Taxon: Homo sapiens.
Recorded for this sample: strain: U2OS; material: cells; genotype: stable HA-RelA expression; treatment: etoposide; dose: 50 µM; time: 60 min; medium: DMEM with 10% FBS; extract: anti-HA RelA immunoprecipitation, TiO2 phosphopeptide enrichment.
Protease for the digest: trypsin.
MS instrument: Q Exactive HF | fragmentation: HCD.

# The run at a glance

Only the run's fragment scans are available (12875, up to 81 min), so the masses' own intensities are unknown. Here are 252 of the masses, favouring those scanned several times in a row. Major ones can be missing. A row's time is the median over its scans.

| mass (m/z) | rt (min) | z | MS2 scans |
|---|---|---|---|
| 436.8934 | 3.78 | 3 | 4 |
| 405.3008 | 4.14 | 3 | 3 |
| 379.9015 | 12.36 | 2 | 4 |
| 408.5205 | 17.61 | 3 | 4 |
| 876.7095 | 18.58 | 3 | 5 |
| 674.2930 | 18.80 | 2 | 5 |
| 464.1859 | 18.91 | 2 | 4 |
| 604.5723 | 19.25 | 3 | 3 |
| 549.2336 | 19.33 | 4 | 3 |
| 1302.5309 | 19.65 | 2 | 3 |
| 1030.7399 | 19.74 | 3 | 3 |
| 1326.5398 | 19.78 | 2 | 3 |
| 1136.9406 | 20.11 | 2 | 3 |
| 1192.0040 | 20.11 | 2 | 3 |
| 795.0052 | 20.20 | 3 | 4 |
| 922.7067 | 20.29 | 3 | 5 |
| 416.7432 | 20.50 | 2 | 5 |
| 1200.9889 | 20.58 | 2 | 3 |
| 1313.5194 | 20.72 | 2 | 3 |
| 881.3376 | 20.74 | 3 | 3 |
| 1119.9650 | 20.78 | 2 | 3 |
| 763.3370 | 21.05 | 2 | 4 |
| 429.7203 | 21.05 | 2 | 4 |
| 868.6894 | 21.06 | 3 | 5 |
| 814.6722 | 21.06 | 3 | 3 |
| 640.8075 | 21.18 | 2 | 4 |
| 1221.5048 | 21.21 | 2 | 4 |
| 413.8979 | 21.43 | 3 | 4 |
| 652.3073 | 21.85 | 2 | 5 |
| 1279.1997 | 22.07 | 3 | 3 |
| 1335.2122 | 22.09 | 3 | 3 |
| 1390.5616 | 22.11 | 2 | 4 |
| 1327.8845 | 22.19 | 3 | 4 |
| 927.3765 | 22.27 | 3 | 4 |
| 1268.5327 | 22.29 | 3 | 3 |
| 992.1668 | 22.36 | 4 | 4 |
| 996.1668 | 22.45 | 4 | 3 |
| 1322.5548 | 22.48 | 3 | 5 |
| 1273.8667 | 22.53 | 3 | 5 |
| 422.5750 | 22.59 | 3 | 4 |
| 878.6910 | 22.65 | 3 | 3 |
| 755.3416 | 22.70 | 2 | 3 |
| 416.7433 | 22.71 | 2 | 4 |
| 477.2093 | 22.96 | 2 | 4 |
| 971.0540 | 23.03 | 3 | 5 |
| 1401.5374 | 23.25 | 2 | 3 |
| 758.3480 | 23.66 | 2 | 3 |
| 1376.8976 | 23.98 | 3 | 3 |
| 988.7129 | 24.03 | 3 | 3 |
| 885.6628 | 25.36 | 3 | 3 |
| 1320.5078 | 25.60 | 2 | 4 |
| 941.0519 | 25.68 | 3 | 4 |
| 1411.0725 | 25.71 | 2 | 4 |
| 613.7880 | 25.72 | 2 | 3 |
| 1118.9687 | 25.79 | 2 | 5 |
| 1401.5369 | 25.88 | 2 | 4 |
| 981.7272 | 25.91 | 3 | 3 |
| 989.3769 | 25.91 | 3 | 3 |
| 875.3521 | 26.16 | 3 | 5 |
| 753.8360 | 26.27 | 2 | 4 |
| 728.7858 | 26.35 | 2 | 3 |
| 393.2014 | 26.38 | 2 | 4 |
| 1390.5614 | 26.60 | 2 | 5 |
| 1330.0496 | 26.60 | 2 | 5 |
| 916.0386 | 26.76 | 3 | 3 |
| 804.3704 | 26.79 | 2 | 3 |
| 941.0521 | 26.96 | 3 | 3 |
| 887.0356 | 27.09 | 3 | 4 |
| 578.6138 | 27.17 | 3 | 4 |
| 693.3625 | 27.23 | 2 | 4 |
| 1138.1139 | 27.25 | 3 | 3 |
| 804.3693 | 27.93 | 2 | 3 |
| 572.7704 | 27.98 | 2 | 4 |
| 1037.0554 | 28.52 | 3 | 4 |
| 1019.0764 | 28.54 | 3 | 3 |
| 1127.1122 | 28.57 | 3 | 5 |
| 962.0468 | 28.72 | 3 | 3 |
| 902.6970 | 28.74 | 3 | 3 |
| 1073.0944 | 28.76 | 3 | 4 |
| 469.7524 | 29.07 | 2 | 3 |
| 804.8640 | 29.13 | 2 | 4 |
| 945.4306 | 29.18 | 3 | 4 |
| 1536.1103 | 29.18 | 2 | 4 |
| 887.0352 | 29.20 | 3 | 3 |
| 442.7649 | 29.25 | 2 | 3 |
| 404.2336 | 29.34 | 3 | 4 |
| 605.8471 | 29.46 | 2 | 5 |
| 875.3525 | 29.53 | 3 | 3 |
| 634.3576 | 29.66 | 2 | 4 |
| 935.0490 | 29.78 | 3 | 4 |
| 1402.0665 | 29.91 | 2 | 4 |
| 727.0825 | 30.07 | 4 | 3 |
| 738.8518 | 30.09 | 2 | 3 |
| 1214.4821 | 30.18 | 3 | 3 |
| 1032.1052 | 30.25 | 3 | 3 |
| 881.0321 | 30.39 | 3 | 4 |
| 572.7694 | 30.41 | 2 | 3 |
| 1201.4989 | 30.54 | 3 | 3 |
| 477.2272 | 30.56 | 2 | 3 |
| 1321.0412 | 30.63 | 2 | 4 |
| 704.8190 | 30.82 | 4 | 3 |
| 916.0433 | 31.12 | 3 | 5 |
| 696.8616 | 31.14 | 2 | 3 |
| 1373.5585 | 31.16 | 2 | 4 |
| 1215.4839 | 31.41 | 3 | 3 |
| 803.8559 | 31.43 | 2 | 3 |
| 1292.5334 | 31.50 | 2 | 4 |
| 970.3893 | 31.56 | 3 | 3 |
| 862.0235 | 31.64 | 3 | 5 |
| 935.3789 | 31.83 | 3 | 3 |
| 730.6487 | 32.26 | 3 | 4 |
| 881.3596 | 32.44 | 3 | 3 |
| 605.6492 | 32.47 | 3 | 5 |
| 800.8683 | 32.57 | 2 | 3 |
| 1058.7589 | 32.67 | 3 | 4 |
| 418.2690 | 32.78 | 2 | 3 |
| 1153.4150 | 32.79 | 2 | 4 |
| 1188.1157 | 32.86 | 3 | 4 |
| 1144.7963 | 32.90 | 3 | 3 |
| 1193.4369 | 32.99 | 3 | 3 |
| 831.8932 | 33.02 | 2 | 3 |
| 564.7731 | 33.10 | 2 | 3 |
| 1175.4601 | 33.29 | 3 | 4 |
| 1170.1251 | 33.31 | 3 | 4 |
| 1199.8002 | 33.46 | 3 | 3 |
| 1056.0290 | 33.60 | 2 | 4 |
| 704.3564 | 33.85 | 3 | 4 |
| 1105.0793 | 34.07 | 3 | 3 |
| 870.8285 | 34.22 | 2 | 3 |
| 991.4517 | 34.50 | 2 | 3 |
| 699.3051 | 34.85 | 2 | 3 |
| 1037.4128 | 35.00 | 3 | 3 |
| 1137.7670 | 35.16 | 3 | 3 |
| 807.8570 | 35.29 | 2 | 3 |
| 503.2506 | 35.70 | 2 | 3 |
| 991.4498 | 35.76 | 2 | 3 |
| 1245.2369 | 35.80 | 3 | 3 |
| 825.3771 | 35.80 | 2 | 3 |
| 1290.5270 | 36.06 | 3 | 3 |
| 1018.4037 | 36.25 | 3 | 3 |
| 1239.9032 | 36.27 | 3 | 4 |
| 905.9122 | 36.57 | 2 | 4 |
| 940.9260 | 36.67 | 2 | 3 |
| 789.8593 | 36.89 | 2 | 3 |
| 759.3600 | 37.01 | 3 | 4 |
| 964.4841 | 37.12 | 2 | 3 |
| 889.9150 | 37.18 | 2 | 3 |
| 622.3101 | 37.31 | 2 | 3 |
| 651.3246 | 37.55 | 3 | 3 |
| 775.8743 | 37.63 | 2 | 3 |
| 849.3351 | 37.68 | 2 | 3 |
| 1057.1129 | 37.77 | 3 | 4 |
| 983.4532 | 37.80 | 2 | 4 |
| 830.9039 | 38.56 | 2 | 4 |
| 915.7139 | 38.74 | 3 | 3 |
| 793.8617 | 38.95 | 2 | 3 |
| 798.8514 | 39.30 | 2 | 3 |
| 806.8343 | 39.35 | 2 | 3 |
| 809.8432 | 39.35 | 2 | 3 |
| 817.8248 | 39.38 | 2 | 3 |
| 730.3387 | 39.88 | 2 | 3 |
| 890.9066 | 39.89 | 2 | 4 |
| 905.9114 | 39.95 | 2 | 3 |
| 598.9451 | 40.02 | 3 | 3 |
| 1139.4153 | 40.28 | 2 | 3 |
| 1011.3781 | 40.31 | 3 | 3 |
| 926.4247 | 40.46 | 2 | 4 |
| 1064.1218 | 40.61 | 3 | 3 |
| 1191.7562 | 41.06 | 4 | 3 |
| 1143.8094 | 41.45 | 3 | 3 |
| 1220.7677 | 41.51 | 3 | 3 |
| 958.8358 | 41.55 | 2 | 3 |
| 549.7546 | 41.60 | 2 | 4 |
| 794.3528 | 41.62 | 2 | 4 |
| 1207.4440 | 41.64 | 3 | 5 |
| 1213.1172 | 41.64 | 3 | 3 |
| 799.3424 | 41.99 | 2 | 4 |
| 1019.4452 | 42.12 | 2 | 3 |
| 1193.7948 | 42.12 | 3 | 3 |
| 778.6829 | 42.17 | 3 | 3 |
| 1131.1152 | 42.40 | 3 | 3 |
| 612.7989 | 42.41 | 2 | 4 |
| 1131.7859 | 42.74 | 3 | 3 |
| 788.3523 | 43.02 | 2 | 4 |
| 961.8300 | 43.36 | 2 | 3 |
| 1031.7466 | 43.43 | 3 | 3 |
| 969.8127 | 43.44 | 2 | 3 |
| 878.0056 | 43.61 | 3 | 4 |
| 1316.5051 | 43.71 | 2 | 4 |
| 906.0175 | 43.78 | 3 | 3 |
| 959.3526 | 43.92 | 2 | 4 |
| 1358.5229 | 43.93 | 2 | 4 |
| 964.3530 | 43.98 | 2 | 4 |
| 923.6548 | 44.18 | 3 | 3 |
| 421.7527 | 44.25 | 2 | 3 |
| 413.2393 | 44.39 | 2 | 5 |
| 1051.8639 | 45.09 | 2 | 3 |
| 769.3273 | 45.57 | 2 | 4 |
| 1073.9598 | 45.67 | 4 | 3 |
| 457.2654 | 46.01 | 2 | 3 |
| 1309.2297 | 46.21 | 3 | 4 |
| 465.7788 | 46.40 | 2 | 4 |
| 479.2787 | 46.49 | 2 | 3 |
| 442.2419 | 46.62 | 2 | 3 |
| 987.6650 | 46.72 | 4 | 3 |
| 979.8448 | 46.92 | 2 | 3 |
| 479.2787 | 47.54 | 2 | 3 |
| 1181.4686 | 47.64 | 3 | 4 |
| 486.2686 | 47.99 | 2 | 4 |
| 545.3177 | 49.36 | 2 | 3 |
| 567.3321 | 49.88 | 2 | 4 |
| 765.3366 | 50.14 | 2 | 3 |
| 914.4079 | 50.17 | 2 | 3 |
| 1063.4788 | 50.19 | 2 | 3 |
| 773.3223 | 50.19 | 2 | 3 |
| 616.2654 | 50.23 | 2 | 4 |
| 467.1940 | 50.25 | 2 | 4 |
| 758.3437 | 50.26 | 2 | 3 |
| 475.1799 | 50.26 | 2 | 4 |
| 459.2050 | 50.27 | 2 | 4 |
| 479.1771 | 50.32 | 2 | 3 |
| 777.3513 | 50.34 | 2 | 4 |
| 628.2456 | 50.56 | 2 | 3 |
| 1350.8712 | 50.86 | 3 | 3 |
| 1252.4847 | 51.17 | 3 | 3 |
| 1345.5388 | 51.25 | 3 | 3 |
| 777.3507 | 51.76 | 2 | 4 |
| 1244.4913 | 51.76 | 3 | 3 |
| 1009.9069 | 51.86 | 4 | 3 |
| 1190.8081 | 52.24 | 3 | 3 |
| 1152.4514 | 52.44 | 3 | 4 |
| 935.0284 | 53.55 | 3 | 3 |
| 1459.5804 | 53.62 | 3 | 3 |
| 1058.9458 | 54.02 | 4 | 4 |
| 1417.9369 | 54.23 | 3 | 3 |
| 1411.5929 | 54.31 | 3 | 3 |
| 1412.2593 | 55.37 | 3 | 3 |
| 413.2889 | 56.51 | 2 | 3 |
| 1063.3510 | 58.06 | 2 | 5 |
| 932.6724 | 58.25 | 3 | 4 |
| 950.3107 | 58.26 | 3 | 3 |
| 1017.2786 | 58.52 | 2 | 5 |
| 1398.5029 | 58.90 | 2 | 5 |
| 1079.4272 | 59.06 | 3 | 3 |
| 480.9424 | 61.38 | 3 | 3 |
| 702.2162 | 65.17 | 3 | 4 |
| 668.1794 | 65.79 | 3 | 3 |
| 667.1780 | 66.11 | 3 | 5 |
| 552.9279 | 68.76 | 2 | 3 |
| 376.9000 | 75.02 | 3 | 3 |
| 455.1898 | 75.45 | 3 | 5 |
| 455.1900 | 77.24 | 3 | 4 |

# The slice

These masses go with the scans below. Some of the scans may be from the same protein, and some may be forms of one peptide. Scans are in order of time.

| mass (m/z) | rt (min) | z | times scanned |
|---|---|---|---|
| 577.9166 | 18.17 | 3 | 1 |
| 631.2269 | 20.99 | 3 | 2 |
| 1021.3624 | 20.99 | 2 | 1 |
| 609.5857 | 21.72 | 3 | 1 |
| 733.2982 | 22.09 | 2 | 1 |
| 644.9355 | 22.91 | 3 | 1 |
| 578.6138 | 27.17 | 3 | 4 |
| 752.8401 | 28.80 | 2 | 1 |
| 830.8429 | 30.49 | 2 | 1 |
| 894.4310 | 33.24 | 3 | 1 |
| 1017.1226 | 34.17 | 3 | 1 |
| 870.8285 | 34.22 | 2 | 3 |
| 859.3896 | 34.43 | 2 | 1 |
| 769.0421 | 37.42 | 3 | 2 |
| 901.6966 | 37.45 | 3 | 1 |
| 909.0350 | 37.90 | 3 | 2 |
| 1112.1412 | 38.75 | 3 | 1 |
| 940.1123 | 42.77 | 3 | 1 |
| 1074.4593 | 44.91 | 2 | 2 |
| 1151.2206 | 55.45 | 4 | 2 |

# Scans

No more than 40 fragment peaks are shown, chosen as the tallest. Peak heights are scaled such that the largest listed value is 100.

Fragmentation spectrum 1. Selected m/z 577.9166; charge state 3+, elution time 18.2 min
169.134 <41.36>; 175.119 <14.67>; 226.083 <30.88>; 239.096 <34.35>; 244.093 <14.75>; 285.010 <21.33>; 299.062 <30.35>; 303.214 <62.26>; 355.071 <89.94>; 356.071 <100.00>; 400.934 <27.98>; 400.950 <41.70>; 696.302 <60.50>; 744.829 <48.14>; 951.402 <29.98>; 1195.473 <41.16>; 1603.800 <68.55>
Interpretation: ENPPVEDSSDEDDKR, 0.90
Source protein: Dolichyl-diphosphooligosaccharide--protein glycosyltransferase subunit STT3B (STT3B, Q8TCJ2)
Peak labels: y1 at 175.119 | b2-H2O at 226.083 | b2 at 244.093 | y2 at 303.214 | y12^2 at 696.302 | y13^2 at 744.829 | y8 at 951.402 | y10 at 1195.473

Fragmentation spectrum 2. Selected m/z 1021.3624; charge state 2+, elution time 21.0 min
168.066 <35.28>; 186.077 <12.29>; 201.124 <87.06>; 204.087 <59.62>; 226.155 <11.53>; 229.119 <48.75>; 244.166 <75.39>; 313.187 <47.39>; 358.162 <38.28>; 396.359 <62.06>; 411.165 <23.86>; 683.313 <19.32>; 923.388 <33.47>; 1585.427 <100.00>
Interpretation: DLESC(+57.02)S(+79.97)DDDNQGSKS(+79.97)PK, 0.55 or DLES(+79.97)C(+57.02)SDDDNQGSKS(+79.97)PK, 0.30
Source protein: G patch domain-containing protein 4 (GPATCH4, Q5T3I0)
Peak labels under the best match: a2 at 201.124 | y2-H2O at 226.155 | b2 at 229.119 | y2 at 244.166 | y3-H3PO4 at 313.187 | b3 at 358.162 | y3 at 411.165 | y6 at 683.313

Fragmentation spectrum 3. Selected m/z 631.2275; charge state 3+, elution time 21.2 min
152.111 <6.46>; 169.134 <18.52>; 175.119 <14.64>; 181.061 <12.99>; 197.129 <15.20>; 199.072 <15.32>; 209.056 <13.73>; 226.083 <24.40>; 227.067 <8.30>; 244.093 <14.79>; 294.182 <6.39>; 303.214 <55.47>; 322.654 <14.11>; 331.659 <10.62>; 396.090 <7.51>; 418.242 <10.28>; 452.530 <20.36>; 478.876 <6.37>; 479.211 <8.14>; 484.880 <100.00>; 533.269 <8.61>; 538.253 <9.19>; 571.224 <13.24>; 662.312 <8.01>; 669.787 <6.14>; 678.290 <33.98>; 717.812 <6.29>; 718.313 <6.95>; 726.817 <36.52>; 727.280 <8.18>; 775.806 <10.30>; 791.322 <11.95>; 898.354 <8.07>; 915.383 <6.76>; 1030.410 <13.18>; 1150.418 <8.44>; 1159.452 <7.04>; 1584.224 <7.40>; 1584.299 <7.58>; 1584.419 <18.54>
Against scan 1, the neutral mass is about 159.93 Da heavier. The peaks in common include scan 1's b2, y1 and y2.
Interpretation: ENPPVEDS(+79.97)S(+79.97)DEDDKR, 0.99
Source protein: Dolichyl-diphosphooligosaccharide--protein glycosyltransferase subunit STT3B (STT3B, Q8TCJ2)
Peak labels: y2^2 at 152.111 | y1 at 175.119 | b2-H2O at 226.083 | b2-NH3 at 227.067 | b2 at 244.093 | int PPV at 294.182 | y2 at 303.214 | y5-H2O^2 at 322.654 | y5^2 at 331.659 | y3 at 418.242 | y4 at 533.269 | int PPVED at 538.253 | y5 at 662.312 | y12-H3PO4^2 at 727.280 | y13-H3PO4^2 at 775.806

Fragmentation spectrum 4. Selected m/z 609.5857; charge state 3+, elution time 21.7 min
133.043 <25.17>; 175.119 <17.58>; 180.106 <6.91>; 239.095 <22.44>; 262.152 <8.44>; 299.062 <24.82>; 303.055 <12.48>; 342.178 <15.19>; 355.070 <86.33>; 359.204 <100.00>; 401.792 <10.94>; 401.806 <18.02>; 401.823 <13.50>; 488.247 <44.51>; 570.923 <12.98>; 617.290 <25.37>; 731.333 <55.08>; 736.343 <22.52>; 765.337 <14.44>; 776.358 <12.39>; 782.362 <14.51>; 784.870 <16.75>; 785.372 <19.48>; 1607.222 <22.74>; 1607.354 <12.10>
Interpretation: C(+57.02)PARLS(+79.97)DSENEEPSR, 0.90 or C(+57.02)PARLSDS(+79.97)ENEEPSR, 0.10
Source protein: E3 ubiquitin-protein ligase RNF169 (RNF169, Q8NCN4)
Peak labels under the best match: a1 at 133.043 | y1 at 175.119 | y3^2 at 180.106 | y2 at 262.152 | y3-NH3 at 342.178 | y3 at 359.204 | y4 at 488.247 | y5 at 617.290 | y6 at 731.333 | y13-H3PO4^2 at 736.343 | b7-H3PO4 at 782.362 | y14-H3PO4^2 at 784.870 | y14-H3PO4^2+i at 785.372

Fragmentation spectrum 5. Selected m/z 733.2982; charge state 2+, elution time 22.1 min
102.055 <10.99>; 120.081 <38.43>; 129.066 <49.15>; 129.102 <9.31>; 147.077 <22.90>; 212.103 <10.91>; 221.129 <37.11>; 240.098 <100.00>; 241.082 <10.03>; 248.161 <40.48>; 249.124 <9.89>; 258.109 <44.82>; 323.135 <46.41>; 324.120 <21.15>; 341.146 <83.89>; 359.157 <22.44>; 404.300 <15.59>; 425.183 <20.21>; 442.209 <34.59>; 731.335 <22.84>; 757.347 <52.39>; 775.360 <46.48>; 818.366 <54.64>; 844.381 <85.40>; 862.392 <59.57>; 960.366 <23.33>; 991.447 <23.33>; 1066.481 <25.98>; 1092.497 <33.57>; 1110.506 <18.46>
Interpretation: EQTFSGGTS(+79.97)QDTK, 0.55 or EQTFSGGT(+79.97)SQDTK, 0.25 or EQTFS(+79.97)GGTSQDTK, 0.05
Source protein: Thyroid hormone receptor-associated protein 3 (THRAP3, Q9Y2W1)
Peak labels under the best match: a1 at 102.055 | imm. F at 120.081 | y1-H2O at 129.102 | int TF-CO at 221.129 | b2-H2O at 240.098 | b2-NH3 at 241.082 | y2 at 248.161 | int TF at 249.124 | b2 at 258.109 | b3-H2O at 341.146 | b3 at 359.157 | y8-H3PO4 at 775.360 | y9-H3PO4 at 862.392 | y9 at 960.366 | y11-H3PO4 at 1110.506

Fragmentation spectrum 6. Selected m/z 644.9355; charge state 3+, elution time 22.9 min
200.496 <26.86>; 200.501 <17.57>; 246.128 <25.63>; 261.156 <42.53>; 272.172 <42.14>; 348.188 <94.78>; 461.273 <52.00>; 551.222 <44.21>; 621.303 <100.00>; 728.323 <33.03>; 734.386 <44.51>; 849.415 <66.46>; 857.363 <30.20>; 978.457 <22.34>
Interpretation: KKGDDS(+79.97)DEEDLC(+57.02)ISNK, 0.99
Source protein: StAR-related lipid transfer protein 13 (STARD13, Q9Y3M8)
Peak labels: y2 at 261.156 | y3 at 348.188 | y4 at 461.273 | b10-H3PO4^2 at 551.222 | y5 at 621.303 | b7-H3PO4 at 728.323 | y6 at 734.386 | y7 at 849.415 | b8-H3PO4 at 857.363 | y8 at 978.457

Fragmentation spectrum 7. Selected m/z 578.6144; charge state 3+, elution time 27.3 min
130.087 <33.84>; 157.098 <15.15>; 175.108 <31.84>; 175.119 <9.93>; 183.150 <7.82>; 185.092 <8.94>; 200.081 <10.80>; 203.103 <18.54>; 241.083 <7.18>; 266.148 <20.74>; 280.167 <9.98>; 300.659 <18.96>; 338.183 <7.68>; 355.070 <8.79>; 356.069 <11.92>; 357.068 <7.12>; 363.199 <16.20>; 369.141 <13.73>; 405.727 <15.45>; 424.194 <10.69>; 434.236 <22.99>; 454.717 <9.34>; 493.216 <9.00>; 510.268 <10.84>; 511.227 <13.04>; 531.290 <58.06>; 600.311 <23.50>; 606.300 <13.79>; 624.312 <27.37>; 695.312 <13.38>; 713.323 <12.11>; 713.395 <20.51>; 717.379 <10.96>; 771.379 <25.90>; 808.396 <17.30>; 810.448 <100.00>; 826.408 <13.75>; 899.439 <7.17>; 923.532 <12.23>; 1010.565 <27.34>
Interpretation: TTSQAHSLPLS(+79.97)PASTR, 0.99
Source protein: Nuclear factor NF-kappa-B p105 subunit (NFKB1, P19838)
Peak labels: a2 at 175.108 | y1 at 175.119 | b2-H2O at 185.092 | b2 at 203.103 | y5^2 at 266.148 | y6-H3PO4^2 at 300.659 | int HSL at 338.183 | y3 at 363.199 | y8-H3PO4^2 at 405.727 | int SQAH at 424.194 | y4 at 434.236 | y8^2 at 454.717 | b10-NH3^2 at 510.268 | y5 at 531.290 | y6-H3PO4 at 600.311 | b7-H2O at 695.312 | b7 at 713.323 | y7-H3PO4 at 713.395 | y14-H3PO4^2 at 717.379 | b8-H2O at 808.396 | y8-H3PO4 at 810.448 | b8 at 826.408 | y9-H3PO4 at 923.532 | y10-H3PO4 at 1010.565

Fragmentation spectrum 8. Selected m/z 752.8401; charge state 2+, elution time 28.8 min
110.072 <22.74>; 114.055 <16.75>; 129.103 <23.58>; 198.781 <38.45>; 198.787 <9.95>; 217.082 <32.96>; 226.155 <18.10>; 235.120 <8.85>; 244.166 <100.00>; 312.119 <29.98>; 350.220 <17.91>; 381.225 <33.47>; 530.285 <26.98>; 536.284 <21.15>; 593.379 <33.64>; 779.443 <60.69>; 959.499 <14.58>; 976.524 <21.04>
Interpretation: (+42.01)-ATDTS(+79.97)QGELVHPK, 0.55 or (+42.01)-AT(+79.97)DTSQGELVHPK, 0.30 or (+42.01)-ATDT(+79.97)SQGELVHPK, 0.10
Source protein: Heterochromatin protein 1-binding protein 3 (HP1BP3, Q5SSJ5)
Peak labels under the best match: imm. H at 110.072 | b1 at 114.055 | y1-H2O at 129.103 | int TD at 217.082 | y2-H2O at 226.155 | int HP at 235.120 | y2 at 244.166 | b3-H2O at 312.119 | int LVH at 350.220 | y3 at 381.225 | y5 at 593.379 | y7 at 779.443 | y9-H3PO4 at 976.524

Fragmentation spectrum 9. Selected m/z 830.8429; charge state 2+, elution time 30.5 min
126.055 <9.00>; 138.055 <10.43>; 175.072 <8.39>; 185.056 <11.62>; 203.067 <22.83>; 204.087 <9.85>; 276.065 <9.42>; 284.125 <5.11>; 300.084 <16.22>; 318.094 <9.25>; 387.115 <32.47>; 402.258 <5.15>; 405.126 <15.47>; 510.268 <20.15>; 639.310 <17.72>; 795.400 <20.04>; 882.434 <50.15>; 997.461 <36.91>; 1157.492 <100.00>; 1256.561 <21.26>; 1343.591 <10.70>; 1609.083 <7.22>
Interpretation: DSDSVC(+57.02)DSGVETSFR, 0.99
Source protein: Nuclear factor NF-kappa-B p105 subunit (NFKB1, P19838)
Peak labels: a2 at 175.072 | b2-H2O at 185.056 | b2 at 203.067 | int C(+57.02)D at 276.065 | b3-H2O at 300.084 | b3 at 318.094 | b4-H2O at 387.115 | b4 at 405.126 | y4 at 510.268 | y5 at 639.310 | y7 at 795.400 | y8 at 882.434 | y9 at 997.461 | y10 at 1157.492 | y11 at 1256.561 | y12 at 1343.591

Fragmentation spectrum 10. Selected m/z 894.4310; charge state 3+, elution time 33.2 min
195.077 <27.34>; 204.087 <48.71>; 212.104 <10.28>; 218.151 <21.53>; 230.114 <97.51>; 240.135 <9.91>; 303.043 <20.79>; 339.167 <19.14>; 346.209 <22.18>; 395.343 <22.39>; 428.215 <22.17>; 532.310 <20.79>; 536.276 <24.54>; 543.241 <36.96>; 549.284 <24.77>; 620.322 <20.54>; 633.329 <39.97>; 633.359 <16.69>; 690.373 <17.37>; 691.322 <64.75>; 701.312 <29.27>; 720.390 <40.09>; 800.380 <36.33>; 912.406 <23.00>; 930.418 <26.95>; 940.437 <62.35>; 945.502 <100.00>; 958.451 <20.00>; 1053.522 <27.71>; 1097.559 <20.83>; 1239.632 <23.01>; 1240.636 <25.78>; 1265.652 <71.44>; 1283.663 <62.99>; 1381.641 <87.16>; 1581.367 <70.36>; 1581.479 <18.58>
Interpretation: TQPSSGVDSAVGTLPATS(+79.97)PQSTSVQAK, 0.80 or TQPSSGVDSAVGTLPAT(+79.97)SPQSTSVQAK, 0.10
Source protein: Treacle protein (TCOF1, Q13428)
Peak labels under the best match: b2-H2O at 212.104 | y2 at 218.151 | b2 at 230.114 | y3 at 346.209 | int PSSGV at 428.215 | y5 at 532.310 | int PSSGVD at 543.241 | y6 at 633.359 | y13^2 at 691.322 | y7 at 720.390 | b10-H2O at 912.406 | b10 at 930.418 | y9 at 945.502 | y13-H3PO4 at 1283.663 | y13 at 1381.641

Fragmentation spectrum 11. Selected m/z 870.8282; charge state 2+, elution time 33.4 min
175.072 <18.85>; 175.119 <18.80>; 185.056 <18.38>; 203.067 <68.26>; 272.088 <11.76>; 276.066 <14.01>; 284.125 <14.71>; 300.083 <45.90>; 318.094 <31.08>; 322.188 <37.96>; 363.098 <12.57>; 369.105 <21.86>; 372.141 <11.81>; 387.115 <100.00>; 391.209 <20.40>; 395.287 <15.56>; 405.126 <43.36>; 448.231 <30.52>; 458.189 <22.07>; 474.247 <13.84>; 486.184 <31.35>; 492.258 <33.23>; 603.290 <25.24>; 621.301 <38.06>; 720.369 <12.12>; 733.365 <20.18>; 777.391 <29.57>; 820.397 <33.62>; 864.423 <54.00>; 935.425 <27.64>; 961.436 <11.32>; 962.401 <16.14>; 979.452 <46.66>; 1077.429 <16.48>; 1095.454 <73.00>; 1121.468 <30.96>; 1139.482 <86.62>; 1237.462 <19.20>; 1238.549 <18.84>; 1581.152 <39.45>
Relative to scan 9, the neutral mass is about 79.97 Da heavier. Shared peaks include scan 9's b2, b3 and b4. Moved by the same mass: scan 9's y8 to 962.401, y9 to 1077.429, y10 to 1237.462.
Interpretation: DSDSVC(+57.02)DSGVETS(+79.97)FR, 0.98
Source protein: Nuclear factor NF-kappa-B p105 subunit (NFKB1, P19838)
Peak labels: a2 at 175.072 | y1 at 175.119 | b2-H2O at 185.056 | b2 at 203.067 | int C(+57.02)D at 276.066 | b3-H2O at 300.083 | b3 at 318.094 | y2 at 322.188 | int C(+57.02)DS at 363.098 | b4-H2O at 387.115 | y3-H3PO4 at 391.209 | b4 at 405.126 | b5-H2O at 486.184 | y4-H3PO4 at 492.258 | y5-H3PO4 at 621.301 | y6-H3PO4 at 720.369 | y7-H3PO4 at 777.391 | y8-H3PO4 at 864.423 | y8 at 962.401 | y9-H3PO4 at 979.452 | y9 at 1077.429 | y10-H3PO4 at 1139.482 | y10 at 1237.462 | y11-H3PO4 at 1238.549

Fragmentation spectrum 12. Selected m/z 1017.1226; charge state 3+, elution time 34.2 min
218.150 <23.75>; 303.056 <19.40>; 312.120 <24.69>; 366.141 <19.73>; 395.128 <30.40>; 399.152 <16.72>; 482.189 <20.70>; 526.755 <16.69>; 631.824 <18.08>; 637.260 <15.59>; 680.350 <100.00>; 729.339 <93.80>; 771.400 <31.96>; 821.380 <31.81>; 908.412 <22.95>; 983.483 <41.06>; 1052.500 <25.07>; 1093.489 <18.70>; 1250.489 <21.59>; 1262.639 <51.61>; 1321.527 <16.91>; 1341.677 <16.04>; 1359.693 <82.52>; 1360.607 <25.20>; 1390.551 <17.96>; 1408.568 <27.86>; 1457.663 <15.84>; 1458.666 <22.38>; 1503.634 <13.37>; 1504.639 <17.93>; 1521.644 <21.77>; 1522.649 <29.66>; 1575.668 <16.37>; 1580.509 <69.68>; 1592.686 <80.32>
Interpretation: (-17.03)-QEASTGQSPEDHASLAPPLS(+79.97)PDHSSLEAK, 0.90
Source protein: Nestin (NES, P48681)
Peak labels: y2 at 218.150 | b3 at 312.120 | b4 at 399.152 | b5-H2O at 482.189 | y10-H3PO4^2 at 526.755 | y12-H3PO4^2 at 631.824 | int PEDHAS at 637.260 | y13-H3PO4^2 at 680.350 | y13^2 at 729.339 | y7 at 771.400 | y9 at 983.483 | y10-H3PO4 at 1052.500 | b12 at 1250.489 | y12-H3PO4 at 1262.639 | b13 at 1321.527 | y13-H3PO4 at 1359.693 | y12 at 1360.607 | b14-H2O at 1390.551 | b14 at 1408.568 | y13 at 1457.663 | y13+i at 1458.666 | b15-H2O at 1503.634 | b15-H2O+i at 1504.639 | b15 at 1521.644 | b15+i at 1522.649 | b16-NH3 at 1575.668 | b16 at 1592.686

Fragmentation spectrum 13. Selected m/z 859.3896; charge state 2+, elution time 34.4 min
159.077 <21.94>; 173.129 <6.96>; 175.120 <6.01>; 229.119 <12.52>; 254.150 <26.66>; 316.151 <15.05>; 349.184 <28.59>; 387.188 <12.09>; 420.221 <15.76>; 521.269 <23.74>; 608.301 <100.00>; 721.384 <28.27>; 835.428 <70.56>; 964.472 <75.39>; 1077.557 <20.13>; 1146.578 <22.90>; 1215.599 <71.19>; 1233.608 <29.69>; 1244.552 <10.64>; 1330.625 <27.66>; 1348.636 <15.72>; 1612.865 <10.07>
Interpretation: ASIDSS(+79.97)LENLSTASSR, 0.98
Source protein: Ras GTPase-activating protein nGAP (RASAL2, Q9UJF2)
Peak labels: b2 at 159.077 | y1 at 175.120 | int ID at 229.119 | b3-H2O at 254.150 | int SID at 316.151 | y3 at 349.184 | b4 at 387.188 | y4 at 420.221 | y5 at 521.269 | y6 at 608.301 | y7 at 721.384 | y8 at 835.428 | y9 at 964.472 | y10 at 1077.557 | y11-H3PO4 at 1146.578 | y12-H3PO4 at 1233.608 | y11 at 1244.552 | y13-H3PO4 at 1348.636

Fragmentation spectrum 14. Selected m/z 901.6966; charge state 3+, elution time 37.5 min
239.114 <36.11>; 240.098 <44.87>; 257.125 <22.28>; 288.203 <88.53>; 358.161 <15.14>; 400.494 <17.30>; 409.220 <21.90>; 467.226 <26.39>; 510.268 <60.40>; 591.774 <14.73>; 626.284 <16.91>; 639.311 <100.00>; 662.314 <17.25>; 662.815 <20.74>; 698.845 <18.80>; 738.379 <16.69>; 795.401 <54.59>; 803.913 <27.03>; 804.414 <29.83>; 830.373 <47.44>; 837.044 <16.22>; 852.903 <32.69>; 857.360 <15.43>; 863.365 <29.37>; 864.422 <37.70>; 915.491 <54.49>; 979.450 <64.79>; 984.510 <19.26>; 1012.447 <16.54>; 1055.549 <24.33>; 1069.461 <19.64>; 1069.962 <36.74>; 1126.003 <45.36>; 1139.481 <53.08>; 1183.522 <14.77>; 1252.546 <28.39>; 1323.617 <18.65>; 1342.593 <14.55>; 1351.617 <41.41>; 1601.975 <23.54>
Compared with scan 9, the neutral mass is about 1042.40 Da heavier. The peaks in common include that scan's y4, y5 and y7.
Interpretation: QQIDELRDS(+79.97)DSVC(+57.02)DS(+79.97)GVETSFR, 0.50 or QQIDELRDSDS(+79.97)VC(+57.02)DS(+79.97)GVETSFR, 0.40
Source protein: Nuclear factor NF-kappa-B p105 subunit (NFKB1, P19838)
Peak labels under the best match: b2-H2O at 239.114 | b2-NH3 at 240.098 | b2 at 257.125 | int IDE at 358.161 | y3 at 409.220 | b4-H2O at 467.226 | y4 at 510.268 | b10-H3PO4^2 at 591.774 | y5 at 639.311 | y6 at 738.379 | y7 at 795.401 | y8-H3PO4 at 864.422 | y9-H3PO4 at 979.450 | y10-H3PO4 at 1139.481

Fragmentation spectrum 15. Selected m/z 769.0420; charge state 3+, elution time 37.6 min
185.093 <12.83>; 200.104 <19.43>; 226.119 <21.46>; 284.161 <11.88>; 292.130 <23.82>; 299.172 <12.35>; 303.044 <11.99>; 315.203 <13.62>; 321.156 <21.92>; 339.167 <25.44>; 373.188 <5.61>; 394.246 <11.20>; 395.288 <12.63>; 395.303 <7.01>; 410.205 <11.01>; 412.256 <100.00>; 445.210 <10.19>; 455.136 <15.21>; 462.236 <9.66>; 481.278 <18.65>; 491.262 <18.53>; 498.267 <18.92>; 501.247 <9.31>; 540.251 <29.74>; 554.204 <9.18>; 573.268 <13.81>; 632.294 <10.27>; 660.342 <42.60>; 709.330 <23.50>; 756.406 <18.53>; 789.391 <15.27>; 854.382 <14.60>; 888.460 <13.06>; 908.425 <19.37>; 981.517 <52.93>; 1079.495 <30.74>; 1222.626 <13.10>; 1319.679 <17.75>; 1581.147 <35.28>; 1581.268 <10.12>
Interpretation: AQQGLYQVPGPSPQFQS(+79.97)PPAK, 0.99
Source protein: Breast cancer anti-estrogen resistance protein 1 (BCAR1, P56945)
Peak labels: int PS at 185.093 | b2 at 200.104 | int PQ at 226.119 | int YQ at 292.130 | int QGL at 299.172 | y3 at 315.203 | int PGPS at 339.167 | int PQF at 373.188 | y4-H2O at 394.246 | int PSPQ at 410.205 | y4 at 412.256 | int QGLY at 462.236 | y5-H3PO4 at 481.278 | y9-H3PO4^2 at 491.262 | b5 at 498.267 | int PQFQ at 501.247 | y9^2 at 540.251 | y11^2 at 632.294 | y13-H3PO4^2 at 660.342 | y13^2 at 709.330 | y7-H3PO4 at 756.406 | b7 at 789.391 | y7 at 854.382 | b8 at 888.460 | y9-H3PO4 at 981.517 | y9 at 1079.495 | y12-H3PO4 at 1222.626 | y13-H3PO4 at 1319.679

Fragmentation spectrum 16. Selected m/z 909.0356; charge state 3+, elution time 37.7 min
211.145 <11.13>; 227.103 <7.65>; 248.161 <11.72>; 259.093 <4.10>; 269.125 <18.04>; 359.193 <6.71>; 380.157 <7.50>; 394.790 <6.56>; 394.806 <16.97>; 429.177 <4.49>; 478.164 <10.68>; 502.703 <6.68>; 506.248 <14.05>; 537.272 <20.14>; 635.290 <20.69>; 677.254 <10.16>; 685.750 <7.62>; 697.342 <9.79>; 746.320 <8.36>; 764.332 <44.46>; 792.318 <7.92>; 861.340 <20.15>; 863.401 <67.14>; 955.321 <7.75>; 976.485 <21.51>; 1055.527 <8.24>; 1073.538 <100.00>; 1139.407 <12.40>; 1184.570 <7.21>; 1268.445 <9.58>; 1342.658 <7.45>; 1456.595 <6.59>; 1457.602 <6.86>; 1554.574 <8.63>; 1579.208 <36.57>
Interpretation: (+42.01)-AAPEEHDS(+79.97)PT(+79.97)EASQPIVEEEETK, 0.65 or (+42.01)-AAPEEHDS(+79.97)PTEAS(+79.97)QPIVEEEETK, 0.30
Source protein: Probable ATP-dependent RNA helicase DDX47 (DDX47, Q9H0S4)
Peak labels under the best match: int PI at 211.145 | int PE at 227.103 | y2 at 248.161 | int EE at 259.093 | y3-H2O at 359.193 | y4 at 506.248 | y9^2 at 537.272 | y5 at 635.290 | int PIVEEE at 697.342 | y6-H2O at 746.320 | y6 at 764.332 | b7 at 792.318 | b8-H3PO4 at 861.340 | y7 at 863.401 | y8 at 976.485 | y9-H2O at 1055.527 | y9 at 1073.538 | b10-H3PO4 at 1139.407 | y10-NH3 at 1184.570 | b11-H3PO4 at 1268.445 | b14-H3PO4 at 1554.574

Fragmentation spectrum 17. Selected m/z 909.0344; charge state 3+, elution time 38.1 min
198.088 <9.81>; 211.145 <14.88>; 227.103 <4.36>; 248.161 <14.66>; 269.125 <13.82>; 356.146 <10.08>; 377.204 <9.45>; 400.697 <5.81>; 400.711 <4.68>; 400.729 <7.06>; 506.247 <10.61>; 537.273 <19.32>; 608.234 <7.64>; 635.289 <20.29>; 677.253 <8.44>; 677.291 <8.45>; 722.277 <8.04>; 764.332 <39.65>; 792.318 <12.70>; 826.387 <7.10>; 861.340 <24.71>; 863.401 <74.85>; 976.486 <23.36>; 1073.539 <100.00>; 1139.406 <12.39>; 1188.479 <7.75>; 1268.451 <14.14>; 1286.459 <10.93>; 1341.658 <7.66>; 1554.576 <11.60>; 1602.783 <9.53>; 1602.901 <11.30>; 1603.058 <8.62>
Interpretation: (+42.01)-AAPEEHDS(+79.97)PTEAS(+79.97)QPIVEEEETK, 0.90 or (+42.01)-AAPEEHDS(+79.97)PT(+79.97)EASQPIVEEEETK, 0.10
Source protein: Probable ATP-dependent RNA helicase DDX47 (DDX47, Q9H0S4)
Peak labels under the best match: int PI at 211.145 | int PE at 227.103 | y2 at 248.161 | int PEE at 356.146 | y3 at 377.204 | y4 at 506.247 | y9^2 at 537.273 | int PEEHD at 608.234 | y5 at 635.289 | b6 at 677.291 | y6 at 764.332 | b7 at 792.318 | b8-H3PO4 at 861.340 | y7 at 863.401 | y8 at 976.486 | y9 at 1073.539 | b10-H2O at 1139.406 | b11-H3PO4 at 1188.479 | b11-H2O at 1268.451 | b11 at 1286.459 | y12-H3PO4 at 1341.658 | b14-H3PO4 at 1554.576

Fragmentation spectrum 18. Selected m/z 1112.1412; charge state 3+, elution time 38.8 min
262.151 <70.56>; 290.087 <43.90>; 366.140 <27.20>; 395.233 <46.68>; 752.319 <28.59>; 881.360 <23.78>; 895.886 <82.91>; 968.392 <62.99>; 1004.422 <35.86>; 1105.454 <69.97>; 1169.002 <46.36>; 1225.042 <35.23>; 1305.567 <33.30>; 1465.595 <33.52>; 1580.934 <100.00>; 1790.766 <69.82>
Interpretation: NTTS(+79.97)SESVLTDLSEPEVC(+57.02)SIHSESSGGSDSR, 0.30 or NTTSS(+79.97)ESVLTDLSEPEVC(+57.02)SIHSESSGGSDSR, 0.25 or NT(+79.97)TSSESVLTDLSEPEVC(+57.02)SIHSESSGGSDSR, 0.10 or NTT(+79.97)SSESVLTDLSEPEVC(+57.02)SIHSESSGGSDSR, 0.10
Source protein: StAR-related lipid transfer protein 13 (STARD13, Q9Y3M8), if the peptide is right
Peak labels under the best match: y2 at 262.151 | y8 at 752.319 | y9 at 881.360 | y17^2 at 895.886 | y10 at 968.392 | y11 at 1105.454 | y23^2 at 1225.042 | y13 at 1305.567 | y14 at 1465.595 | y17 at 1790.766

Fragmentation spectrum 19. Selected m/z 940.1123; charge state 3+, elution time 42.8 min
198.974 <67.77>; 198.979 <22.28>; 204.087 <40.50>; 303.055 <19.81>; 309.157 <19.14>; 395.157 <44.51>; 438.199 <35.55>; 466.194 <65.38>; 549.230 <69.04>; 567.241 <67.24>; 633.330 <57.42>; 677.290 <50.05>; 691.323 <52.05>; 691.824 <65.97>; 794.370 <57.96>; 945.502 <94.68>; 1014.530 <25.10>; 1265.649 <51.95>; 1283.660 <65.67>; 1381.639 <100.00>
Interpretation: (-17.03)-QEGPATQVDSAVGTLPATS(+79.97)PQSTSVQAK, 0.85
Source protein: a variant or close relative of Treacle protein (TCOF1, Q13428)
Peak labels: b4 at 395.157 | a5 at 438.199 | b5 at 466.194 | b6-H2O at 549.230 | b6 at 567.241 | b7-H2O at 677.290 | y13^2 at 691.323 | y13^2+i at 691.824 | b8 at 794.370 | y9 at 945.502 | y10-H3PO4 at 1014.530 | y13-H3PO4 at 1283.660 | y13 at 1381.639

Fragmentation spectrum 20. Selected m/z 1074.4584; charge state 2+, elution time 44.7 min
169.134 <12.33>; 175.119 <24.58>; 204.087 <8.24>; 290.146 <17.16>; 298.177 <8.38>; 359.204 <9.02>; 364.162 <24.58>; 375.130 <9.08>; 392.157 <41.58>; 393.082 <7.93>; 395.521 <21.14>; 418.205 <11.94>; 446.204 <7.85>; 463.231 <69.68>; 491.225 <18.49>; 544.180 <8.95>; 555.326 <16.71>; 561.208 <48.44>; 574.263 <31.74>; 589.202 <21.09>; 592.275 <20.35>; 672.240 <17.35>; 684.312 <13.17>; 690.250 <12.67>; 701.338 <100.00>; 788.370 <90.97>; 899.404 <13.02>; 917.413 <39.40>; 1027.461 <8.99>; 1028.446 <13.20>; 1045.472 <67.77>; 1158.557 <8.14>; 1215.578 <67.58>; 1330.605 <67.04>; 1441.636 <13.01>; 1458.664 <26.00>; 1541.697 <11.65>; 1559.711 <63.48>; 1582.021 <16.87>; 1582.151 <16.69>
Interpretation: (-17.03)-QNS(+79.97)PVTQDGIQESPWQDR, 0.99
Source protein: Breast cancer anti-estrogen resistance protein 3 (BCAR3, O75815)
Peak labels: y1 at 175.119 | y2 at 290.146 | int PVT at 298.177 | b4-H3PO4 at 392.157 | b3 at 393.082 | y3 at 418.205 | b5-H3PO4 at 491.225 | a5 at 561.208 | b5 at 589.202 | b6-H3PO4 at 592.275 | b6-H2O at 672.240 | y5-NH3 at 684.312 | b6 at 690.250 | y5 at 701.338 | y6 at 788.370 | y7-H2O at 899.404 | y7 at 917.413 | y8-H2O at 1027.461 | y8-NH3 at 1028.446 | y8 at 1045.472 | y9 at 1158.557 | y10 at 1215.578 | y11 at 1330.605 | y12-NH3 at 1441.636 | y12 at 1458.664 | y13-H2O at 1541.697 | y13 at 1559.711

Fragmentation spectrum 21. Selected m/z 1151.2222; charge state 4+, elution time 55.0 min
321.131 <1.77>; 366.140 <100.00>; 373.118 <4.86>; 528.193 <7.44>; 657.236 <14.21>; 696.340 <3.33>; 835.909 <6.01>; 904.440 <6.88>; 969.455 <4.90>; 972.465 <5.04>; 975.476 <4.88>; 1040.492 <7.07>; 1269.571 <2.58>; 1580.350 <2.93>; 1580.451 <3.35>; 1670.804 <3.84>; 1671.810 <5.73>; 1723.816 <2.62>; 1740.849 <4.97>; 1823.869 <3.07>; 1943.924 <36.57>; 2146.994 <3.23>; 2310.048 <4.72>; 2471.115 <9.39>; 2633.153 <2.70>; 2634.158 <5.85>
Interpretation: unknown

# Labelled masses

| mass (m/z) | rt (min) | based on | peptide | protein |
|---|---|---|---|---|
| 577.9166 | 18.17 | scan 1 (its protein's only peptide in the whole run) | ENPPVEDSSDEDDKR | STT3B (rests on one peptide) |
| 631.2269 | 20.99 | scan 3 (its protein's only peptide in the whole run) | ENPPVEDS(+79.97)S(+79.97)DEDDKR | STT3B (rests on one peptide) |
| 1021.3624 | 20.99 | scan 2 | DLESC(+57.02)S(+79.97)DDDNQGSKS(+79.97)PK (site uncertain) | GPATCH4 |
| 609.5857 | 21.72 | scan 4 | C(+57.02)PARLS(+79.97)DSENEEPSR (site uncertain) | RNF169 |
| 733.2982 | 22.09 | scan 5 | EQTFSGGTS(+79.97)QDTK (site uncertain) | THRAP3 |
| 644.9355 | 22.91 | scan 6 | KKGDDS(+79.97)DEEDLC(+57.02)ISNK | STARD13 |
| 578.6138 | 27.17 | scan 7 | TTSQAHSLPLS(+79.97)PASTR | NFKB1 |
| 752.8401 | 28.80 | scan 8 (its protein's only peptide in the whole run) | (+42.01)-ATDTS(+79.97)QGELVHPK (site uncertain) | HP1BP3 (rests on one peptide) |
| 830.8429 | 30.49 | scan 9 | DSDSVC(+57.02)DSGVETSFR | NFKB1 |
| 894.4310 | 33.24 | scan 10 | TQPSSGVDSAVGTLPATS(+79.97)PQSTSVQAK (site uncertain) | TCOF1 |
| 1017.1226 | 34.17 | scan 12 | (-17.03)-QEASTGQSPEDHASLAPPLS(+79.97)PDHSSLEAK | NES |
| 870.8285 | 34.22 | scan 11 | DSDSVC(+57.02)DSGVETS(+79.97)FR | NFKB1 |
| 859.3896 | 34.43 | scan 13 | ASIDSS(+79.97)LENLSTASSR | RASAL2 |
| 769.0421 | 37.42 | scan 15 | AQQGLYQVPGPSPQFQS(+79.97)PPAK | BCAR1 |
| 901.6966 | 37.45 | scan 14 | QQIDELRDS(+79.97)DSVC(+57.02)DS(+79.97)GVETSFR (site uncertain) | NFKB1 |
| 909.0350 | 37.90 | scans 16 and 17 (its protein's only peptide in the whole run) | (+42.01)-AAPEEHDS(+79.97)PTEAS(+79.97)QPIVEEEETK (site uncertain) | DDX47 (rests on one peptide) |
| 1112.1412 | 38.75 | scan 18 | NTTS(+79.97)SESVLTDLSEPEVC(+57.02)SIHSESSGGSDSR (only a guess) | STARD13, if the peptide is right |
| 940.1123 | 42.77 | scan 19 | (-17.03)-QEGPATQVDSAVGTLPATS(+79.97)PQSTSVQAK | a variant or close relative of TCOF1 |
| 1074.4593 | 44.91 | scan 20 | (-17.03)-QNS(+79.97)PVTQDGIQESPWQDR | BCAR3 |
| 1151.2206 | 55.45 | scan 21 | unlabelled | - |

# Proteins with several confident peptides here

- Scans 7, 9, 11 and 14: 3 peptides of Nuclear factor NF-kappa-B p105 subunit (NFKB1, P19838). These scans cover residues 897-934 of its 968 residues.
- Scans 10 and 19: 2 peptides of Treacle protein (TCOF1, Q13428) or of its close relatives.